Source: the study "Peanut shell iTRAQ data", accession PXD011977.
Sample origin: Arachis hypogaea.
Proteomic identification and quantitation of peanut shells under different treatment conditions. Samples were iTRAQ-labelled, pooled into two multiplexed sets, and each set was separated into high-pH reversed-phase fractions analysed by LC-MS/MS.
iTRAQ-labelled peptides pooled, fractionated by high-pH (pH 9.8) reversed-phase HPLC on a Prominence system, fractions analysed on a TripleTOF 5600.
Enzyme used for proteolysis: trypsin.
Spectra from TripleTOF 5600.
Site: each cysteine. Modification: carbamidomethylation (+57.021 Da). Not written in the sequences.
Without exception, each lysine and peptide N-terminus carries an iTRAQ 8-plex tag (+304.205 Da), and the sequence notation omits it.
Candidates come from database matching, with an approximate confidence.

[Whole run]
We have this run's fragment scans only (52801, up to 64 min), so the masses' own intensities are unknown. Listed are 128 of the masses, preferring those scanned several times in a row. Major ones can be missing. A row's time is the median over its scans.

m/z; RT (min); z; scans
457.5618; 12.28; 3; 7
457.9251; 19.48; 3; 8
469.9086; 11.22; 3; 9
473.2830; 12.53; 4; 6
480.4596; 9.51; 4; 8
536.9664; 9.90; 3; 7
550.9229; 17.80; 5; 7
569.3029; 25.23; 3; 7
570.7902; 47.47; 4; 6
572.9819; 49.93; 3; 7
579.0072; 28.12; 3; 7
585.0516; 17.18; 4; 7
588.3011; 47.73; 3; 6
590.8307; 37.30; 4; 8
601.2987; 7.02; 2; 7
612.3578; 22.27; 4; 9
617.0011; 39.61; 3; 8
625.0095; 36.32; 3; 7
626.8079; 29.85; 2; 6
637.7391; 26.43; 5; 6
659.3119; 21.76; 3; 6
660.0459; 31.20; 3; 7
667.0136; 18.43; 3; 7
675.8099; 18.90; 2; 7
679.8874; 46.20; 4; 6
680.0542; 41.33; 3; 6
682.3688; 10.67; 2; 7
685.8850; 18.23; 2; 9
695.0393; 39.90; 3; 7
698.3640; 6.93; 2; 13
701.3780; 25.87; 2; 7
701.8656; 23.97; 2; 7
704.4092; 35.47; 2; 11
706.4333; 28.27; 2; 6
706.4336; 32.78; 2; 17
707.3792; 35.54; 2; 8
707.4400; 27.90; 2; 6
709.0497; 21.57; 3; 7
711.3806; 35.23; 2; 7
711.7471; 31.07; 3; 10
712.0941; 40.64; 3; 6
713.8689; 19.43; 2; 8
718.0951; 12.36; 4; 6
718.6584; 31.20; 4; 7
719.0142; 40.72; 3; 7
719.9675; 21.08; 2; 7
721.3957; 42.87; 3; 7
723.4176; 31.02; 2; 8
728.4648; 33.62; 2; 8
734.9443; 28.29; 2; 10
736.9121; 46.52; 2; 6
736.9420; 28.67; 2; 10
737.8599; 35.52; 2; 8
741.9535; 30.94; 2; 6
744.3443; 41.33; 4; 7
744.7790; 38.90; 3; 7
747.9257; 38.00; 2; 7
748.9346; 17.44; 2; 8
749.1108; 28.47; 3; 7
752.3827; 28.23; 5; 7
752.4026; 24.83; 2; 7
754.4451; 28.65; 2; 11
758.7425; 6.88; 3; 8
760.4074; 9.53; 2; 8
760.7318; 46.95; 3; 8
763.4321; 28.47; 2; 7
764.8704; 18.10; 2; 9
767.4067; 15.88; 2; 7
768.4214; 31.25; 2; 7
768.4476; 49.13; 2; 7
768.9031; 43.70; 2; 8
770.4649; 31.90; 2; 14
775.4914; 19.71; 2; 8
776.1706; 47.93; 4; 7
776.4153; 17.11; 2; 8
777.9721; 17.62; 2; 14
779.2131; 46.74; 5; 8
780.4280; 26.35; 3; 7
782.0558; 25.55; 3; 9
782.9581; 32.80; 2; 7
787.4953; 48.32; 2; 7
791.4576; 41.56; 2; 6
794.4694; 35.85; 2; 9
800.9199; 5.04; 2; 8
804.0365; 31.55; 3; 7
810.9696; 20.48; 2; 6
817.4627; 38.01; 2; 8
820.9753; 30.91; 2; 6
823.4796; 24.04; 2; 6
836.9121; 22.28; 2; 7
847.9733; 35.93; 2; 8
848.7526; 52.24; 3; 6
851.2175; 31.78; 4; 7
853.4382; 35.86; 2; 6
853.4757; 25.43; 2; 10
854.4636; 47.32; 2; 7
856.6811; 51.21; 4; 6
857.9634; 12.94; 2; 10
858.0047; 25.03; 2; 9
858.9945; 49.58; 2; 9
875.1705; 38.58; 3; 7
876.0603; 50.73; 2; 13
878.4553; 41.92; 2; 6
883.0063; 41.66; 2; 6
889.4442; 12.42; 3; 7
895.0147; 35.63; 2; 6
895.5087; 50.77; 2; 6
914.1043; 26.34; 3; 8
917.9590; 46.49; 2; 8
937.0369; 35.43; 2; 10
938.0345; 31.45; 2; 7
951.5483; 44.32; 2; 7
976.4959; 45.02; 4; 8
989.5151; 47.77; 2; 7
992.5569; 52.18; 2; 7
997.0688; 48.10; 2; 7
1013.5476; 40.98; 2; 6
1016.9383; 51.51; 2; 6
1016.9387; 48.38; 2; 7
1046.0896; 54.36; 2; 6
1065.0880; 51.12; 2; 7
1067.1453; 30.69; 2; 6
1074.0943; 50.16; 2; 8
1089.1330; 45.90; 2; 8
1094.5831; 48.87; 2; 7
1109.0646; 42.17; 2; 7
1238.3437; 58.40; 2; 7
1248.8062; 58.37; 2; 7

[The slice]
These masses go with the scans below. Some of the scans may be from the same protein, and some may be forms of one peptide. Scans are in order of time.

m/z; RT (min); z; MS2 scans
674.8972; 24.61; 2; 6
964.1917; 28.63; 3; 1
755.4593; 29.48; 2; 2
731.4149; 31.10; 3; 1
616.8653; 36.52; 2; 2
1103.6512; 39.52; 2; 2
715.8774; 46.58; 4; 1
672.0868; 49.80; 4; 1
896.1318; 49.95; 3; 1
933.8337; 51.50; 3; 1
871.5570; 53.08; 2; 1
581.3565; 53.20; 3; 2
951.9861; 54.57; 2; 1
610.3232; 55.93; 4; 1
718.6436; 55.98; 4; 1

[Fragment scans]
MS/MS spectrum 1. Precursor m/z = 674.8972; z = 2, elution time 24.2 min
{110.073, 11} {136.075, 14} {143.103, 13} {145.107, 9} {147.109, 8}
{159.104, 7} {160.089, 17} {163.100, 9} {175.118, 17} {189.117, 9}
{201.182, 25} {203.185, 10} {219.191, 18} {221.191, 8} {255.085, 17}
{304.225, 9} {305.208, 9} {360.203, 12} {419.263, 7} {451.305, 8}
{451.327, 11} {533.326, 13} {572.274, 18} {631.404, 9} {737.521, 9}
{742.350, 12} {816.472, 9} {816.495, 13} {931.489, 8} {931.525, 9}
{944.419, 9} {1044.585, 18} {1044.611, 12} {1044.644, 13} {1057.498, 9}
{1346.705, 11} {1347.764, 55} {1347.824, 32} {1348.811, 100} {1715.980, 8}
Match: IDLTSQIVR
Match probability: 90%
Close rivals: none found
Annotation:
- 1348.81: parent
- 175.12: y1
- 816.50: y7
- 533.33: b2
- 931.53: y8
- 816.47: b5-H2O

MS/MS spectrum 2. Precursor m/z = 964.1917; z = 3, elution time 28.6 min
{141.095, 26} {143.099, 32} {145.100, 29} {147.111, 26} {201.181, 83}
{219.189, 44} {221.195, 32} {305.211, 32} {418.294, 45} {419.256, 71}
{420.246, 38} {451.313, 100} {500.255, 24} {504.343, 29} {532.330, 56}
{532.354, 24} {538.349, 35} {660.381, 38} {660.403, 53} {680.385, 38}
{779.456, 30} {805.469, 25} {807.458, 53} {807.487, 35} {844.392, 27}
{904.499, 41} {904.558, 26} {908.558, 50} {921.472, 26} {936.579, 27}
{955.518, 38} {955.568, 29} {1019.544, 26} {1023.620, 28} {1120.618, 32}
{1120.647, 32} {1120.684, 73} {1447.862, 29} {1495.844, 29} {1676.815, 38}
Match: IMGAAGVPLVPGYHGNEQDIDK picked at isotope +1
Match probability: 35%
Close rivals: PTFARFLSLLDNYNPNQGSK (prob. 25%)
Annotation, assuming the first:
- 451.31: y1
- 418.29: b1
- 904.50: y5-H2O
- 1676.82: y12
- 305.21: tag ion
- 805.47: b6

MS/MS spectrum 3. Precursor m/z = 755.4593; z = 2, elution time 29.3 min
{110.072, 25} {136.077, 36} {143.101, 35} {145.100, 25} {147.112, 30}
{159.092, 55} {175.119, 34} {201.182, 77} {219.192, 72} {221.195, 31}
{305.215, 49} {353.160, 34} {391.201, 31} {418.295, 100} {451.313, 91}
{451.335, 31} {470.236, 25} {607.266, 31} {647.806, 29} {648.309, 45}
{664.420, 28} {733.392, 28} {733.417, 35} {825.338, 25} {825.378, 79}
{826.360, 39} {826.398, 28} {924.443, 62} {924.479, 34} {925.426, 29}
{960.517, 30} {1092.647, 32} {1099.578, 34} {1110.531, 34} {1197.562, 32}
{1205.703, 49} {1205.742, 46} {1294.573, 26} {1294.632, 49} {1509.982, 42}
Match: LWEINVK
Match probability: 95%
Close rivals: none found
Annotation:
- 418.30: b1
- 451.31: y1
- 159.09: imm(W)
- 733.42: b3
- 1092.65: y6
- 664.42: y3

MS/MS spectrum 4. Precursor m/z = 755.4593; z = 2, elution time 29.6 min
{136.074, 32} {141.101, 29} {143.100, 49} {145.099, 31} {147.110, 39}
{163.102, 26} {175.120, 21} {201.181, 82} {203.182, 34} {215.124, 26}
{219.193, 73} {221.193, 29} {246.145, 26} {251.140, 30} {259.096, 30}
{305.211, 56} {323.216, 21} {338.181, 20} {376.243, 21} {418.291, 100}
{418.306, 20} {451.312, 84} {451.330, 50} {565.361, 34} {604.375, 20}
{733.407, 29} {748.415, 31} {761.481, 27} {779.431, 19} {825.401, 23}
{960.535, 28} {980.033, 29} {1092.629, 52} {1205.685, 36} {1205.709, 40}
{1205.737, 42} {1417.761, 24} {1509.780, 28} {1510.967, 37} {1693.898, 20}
Same precursor as scan 3 and at about the same time. The peaks in common include scan 3's b1, b3, y1 and y6.
Match: LWEINVK
Match probability: 90%
Close rivals: none found
Annotation:
- 418.29: b1
- 451.31: y1
- 305.21: tag ion
- 1092.63: y6
- 733.41: b3
- 960.54: b5
- 604.38: b2

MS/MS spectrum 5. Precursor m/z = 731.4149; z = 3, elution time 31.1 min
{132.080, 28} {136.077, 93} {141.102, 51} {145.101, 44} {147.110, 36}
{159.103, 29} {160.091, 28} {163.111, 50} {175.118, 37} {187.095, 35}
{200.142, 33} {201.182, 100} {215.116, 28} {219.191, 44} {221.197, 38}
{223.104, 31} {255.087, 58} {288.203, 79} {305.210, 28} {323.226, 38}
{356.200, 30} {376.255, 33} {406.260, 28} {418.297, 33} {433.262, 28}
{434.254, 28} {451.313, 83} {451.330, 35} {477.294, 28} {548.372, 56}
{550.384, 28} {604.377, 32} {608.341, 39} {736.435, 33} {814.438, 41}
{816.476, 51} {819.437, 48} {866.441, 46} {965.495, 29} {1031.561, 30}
Match: ATMPNIVNQLANAVK
Match probability: 90%
Close rivals: none found
Annotation:
- 451.31: y1
- 819.44: b5
- 608.34: b3
- 376.26: b1
- 550.38: y2
- 477.29: b2
- 305.21: tag ion

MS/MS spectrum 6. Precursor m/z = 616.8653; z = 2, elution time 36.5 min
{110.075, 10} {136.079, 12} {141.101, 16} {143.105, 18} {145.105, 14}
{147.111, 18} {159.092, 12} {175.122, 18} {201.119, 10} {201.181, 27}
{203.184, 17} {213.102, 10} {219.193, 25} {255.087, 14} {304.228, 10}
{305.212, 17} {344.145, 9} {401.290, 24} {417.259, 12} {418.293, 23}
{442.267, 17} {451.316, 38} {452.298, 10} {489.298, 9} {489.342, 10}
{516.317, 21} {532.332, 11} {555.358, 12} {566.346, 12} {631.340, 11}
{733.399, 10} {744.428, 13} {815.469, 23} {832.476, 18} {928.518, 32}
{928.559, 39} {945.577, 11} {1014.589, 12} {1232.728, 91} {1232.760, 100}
Match: LALDDLLR
Match probability: 99%
Close rivals: none found
Annotation:
- 1232.76: parent
- 401.29: y3
- 418.29: b1
- 815.47: y7
- 516.32: y4
- 175.12: y1
- 832.48: b5
- 305.21: tag ion
- 744.43: y6
- 945.58: b6
- 631.34: y5
- 489.34: b2

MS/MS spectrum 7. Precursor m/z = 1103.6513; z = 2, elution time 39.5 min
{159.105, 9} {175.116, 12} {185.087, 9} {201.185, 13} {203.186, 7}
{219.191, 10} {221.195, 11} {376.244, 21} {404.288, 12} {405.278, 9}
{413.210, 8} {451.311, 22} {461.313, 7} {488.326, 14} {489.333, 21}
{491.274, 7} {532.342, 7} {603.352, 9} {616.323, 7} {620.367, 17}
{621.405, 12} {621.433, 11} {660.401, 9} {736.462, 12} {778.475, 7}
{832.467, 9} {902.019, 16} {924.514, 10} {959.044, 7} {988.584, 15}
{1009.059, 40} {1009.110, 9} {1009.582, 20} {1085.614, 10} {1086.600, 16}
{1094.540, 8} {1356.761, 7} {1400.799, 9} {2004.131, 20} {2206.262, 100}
Match: AIMPDIVNQLANAVK picked at isotope +1
Match probability: 40%
Close rivals: none found
Annotation:
- 451.31: y1
- 376.24: b1
- 489.33: b2
- 620.37: b3
- 621.43: y3
- 832.47: b5

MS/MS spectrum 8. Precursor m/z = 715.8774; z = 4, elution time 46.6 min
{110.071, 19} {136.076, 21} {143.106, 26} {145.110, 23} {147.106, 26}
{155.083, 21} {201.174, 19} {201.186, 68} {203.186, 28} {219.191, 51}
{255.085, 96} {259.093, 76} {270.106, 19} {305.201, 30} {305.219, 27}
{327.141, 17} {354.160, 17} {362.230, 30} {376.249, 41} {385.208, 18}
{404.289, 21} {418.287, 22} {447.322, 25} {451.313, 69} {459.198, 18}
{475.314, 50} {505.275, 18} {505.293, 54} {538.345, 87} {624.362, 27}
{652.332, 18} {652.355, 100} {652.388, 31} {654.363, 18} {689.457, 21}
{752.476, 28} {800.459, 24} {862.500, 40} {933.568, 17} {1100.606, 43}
Match: AEFPLANATMDGFGGPDLTISK
Match probability: 90%
Close rivals: none found
Annotation:
- 652.36: b3
- 538.35: y2
- 451.31: y1
- 505.29: b2
- 1100.61: b8-H2O
- 376.25: b1
- 862.50: b5
- 752.48: y4
- 624.36: a3
- 270.11: GPD internal

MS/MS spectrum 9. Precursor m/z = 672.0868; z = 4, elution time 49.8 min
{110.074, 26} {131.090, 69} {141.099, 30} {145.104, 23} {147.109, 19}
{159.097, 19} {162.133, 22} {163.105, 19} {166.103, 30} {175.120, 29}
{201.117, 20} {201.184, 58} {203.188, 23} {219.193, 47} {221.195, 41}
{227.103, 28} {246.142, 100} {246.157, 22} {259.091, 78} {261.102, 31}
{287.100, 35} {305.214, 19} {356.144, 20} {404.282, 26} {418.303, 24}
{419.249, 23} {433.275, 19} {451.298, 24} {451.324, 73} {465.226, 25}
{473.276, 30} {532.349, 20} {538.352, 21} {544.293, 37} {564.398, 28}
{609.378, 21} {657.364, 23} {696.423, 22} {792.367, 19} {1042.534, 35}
Match: QMNNHLLPEEIEEFLGNPTR
Match probability: 90%
Close rivals: none found
Annotation:
- 544.29: y5
- 1042.53: b6
- 175.12: y1
- 110.07: imm(H)
- 465.23: b5++
- 657.36: y6
- 305.21: tag ion
- 433.28: b1

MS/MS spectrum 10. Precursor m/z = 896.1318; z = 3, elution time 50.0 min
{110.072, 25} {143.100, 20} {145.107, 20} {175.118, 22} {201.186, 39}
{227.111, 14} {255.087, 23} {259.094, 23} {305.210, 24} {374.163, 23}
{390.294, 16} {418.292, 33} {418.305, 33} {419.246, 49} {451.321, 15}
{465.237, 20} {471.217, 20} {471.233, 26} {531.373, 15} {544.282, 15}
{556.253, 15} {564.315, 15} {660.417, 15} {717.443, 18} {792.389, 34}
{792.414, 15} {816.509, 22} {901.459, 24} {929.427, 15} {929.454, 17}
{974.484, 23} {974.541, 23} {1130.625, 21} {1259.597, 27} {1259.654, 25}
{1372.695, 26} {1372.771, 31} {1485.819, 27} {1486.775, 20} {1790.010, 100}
Match: QMNNHLLPEEIEEFLGNPTR picked at isotope +1
Match probability: 60%
Close rivals: none found
Annotation:
- 792.39: b4
- 110.07: imm(H)
- 305.21: tag ion
- 901.46: a5
- 175.12: y1
- 465.24: b5++
- 929.45: b5
- 564.32: b2
- 544.28: y5

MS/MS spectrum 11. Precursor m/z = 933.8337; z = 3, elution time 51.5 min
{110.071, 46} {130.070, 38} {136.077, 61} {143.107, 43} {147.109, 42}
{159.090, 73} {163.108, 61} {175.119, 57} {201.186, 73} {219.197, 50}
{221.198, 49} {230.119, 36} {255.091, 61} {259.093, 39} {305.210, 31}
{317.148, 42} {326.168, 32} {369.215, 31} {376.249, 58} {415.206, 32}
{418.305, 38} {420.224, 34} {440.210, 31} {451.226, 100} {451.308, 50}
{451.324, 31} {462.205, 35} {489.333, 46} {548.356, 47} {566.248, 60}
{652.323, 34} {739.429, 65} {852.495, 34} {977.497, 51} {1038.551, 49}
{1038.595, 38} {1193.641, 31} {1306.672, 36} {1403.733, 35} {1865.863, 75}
Match: AIYSIADISGTPLTEGQIVN[Deamidated]FER
Match probability: 80%
Close rivals: none found
Annotation:
- 451.23: y3
- 739.43: b4
- 136.08: imm(Y)
- 566.25: y4
- 376.25: b1
- 175.12: y1
- 489.33: b2
- 1038.60: b7
- 1306.67: y11
- 1403.73: y12
- 305.21: tag ion
- 369.22: GTPL internal

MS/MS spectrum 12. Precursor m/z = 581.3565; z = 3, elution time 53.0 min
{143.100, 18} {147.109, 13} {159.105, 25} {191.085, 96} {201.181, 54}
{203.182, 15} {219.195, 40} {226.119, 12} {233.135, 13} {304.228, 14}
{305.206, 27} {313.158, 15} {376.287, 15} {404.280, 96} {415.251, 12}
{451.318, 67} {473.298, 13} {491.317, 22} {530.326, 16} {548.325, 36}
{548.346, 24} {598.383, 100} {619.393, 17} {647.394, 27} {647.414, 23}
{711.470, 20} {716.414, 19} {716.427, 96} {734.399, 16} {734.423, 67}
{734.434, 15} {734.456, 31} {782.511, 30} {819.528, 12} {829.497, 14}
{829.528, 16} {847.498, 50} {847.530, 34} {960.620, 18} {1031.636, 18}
Match: VSGVSLLALFK
Match probability: 99%
Close rivals: none found
Annotation:
- 598.38: y2
- 404.28: b1
- 716.43: b5-H2O
- 451.32: y1
- 548.33: b3
- 847.53: b6
- 782.51: y4
- 647.39: b4
- 491.32: b2
- 711.47: y3
- 960.62: b7
- 1031.64: b8
- 530.33: b3-H2O
- 376.29: a1
- 734.43: b5
- 829.50: b6-H2O
- 473.30: b2-H2O
- 819.53: a6

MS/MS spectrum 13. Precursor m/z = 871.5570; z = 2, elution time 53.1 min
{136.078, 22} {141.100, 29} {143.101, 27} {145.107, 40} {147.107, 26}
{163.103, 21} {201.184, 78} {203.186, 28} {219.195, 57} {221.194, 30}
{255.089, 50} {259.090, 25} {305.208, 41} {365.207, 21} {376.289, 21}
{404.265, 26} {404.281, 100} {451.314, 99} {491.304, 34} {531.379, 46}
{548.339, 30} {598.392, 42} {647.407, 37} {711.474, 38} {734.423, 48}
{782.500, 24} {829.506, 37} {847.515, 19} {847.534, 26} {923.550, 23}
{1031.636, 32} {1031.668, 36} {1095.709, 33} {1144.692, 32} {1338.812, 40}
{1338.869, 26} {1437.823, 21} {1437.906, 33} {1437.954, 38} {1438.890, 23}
Same neutral mass as scan 12, in a different charge state and at about the same time. The peaks in common include scan 12's b4, b5, b6, b8, y1, y2, y3 and y4.
Match: VSGVSLLALFK
Match probability: 99%
Close rivals: none found
Annotation:
- 404.28: b1
- 451.31: y1
- 734.42: b5
- 598.39: y2
- 1338.81: y10
- 711.47: y3
- 647.41: b4
- 829.51: b6-H2O
- 491.30: b2
- 1095.71: y7
- 1031.64: b8
- 548.34: b3
- 782.50: y4
- 376.29: a1
- 847.52: b6

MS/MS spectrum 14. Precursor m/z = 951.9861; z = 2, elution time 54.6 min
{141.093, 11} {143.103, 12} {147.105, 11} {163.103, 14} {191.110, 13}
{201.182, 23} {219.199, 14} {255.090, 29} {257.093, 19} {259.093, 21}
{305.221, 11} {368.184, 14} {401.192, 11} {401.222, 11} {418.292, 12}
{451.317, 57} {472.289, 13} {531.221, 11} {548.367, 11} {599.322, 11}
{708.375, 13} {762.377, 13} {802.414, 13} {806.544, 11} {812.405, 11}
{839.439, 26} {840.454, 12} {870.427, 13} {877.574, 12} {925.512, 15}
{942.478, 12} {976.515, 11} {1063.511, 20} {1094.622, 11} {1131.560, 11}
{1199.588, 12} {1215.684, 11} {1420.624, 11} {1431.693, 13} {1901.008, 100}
Match: DVDRGESIM[Oxidation]EK
Match probability: 40%
Close rivals: DPVGDTSSSSNTK (prob. 5%); SLMEYEEHEK (prob. 5%)
Annotation, assuming the first:
- 451.32: y1
- 1063.51: b7
- 976.52: b6

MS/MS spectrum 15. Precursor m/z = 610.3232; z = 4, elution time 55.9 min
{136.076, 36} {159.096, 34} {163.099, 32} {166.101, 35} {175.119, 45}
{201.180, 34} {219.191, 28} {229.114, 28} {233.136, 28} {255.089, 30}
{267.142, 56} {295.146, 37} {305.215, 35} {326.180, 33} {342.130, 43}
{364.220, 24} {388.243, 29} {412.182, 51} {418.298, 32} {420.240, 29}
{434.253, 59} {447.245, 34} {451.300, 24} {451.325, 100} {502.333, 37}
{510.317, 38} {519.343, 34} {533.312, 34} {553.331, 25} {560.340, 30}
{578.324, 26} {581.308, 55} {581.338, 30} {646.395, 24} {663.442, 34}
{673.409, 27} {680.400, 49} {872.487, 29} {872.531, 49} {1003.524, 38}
Match: EFVPEDSVPYVGEALTILR
Match probability: 90%
Close rivals: none found
Annotation:
- 434.25: b1
- 872.53: y8
- 680.40: b3
- 175.12: y1
- 342.13: PED internal
- 502.33: y4
- 136.08: imm(Y)
- 305.22: tag ion
- 553.33: a2

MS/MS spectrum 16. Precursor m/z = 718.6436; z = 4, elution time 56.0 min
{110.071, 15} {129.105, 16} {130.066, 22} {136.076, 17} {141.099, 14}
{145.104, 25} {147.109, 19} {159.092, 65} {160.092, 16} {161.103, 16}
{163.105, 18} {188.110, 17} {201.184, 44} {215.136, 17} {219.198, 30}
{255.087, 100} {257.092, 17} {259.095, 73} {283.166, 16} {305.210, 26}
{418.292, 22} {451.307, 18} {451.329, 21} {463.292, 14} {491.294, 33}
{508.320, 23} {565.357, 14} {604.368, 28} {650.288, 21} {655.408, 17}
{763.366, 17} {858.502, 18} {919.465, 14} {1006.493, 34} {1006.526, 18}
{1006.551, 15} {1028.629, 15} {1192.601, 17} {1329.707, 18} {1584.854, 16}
Match: IFVHGLGWDTTAETLTAVFGK
Match probability: 90%
Close rivals: none found
Annotation:
- 159.09: imm(W)
- 305.21: tag ion
- 418.29: b1
- 451.31: y1
- 1329.71: b9
- 858.50: b5
- 655.41: y3
- 110.07: imm(H)
- 565.36: b2

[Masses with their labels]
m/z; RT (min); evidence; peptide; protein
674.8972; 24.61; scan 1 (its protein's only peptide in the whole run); IDLTSQIVR; Dolichyl-diphosphooligosaccharide--protein glycosyltransferase subunit 1 (A0A445BRX5) (rests on one peptide)
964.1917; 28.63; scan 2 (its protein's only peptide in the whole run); IMGAAGVPLVPGYHGNEQDIDK picked at isotope +1 (only a guess); Methylcrotonoyl-CoA carboxylase subunit alpha (A0A445EFE9), if the peptide is right (rests on one peptide)
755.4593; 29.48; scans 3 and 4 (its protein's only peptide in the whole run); LWEINVK; Tropinone reductase-like 3 (A0A444ZCV0) (rests on one peptide)
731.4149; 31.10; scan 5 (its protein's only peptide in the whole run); ATMPNIVNQLANAVK; a variant or close relative of GDSL esterase/lipase (A0A445B9I7) (rests on one peptide)
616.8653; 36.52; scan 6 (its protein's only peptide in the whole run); LALDDLLR; Proteasome activator subunit 4 (A0A445AN86) (rests on one peptide)
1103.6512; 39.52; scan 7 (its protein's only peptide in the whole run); AIMPDIVNQLANAVK picked at isotope +1 (only a guess); GDSL esterase/lipase (A0A445B9I7), if the peptide is right (rests on one peptide)
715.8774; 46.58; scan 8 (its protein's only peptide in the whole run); AEFPLANATMDGFGGPDLTISK; CBBY-like protein (A0A445DIT7) (rests on one peptide)
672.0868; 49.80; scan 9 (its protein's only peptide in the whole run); QMNNHLLPEEIEEFLGNPTR; ycf2 (rests on one peptide)
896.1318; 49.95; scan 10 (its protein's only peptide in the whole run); QMNNHLLPEEIEEFLGNPTR picked at isotope +1 (uncertain); ycf2, if the peptide is right (rests on one peptide)
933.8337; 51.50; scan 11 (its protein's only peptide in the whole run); AIYSIADISGTPLTEGQIVN[Deamidated]FER (uncertain); ycf2, if the peptide is right (rests on one peptide)
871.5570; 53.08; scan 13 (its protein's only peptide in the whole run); VSGVSLLALFK; 40S ribosomal protein S23 (A0A445E6U4) (rests on one peptide)
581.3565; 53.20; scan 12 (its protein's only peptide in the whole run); VSGVSLLALFK; 40S ribosomal protein S23 (A0A445E6U4) (rests on one peptide)
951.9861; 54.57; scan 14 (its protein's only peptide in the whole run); DVDRGESIM[Oxidation]EK (only a guess); Ketoreductase domain-containing protein (A0A444ZR16), if the peptide is right (rests on one peptide)
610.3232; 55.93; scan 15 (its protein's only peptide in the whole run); EFVPEDSVPYVGEALTILR; Uroporphyrinogen decarboxylase (A0A444YDT6) (rests on one peptide)
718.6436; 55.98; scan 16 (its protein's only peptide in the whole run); IFVHGLGWDTTAETLTAVFGK; RRM domain-containing protein (A0A445C4D6) (rests on one peptide)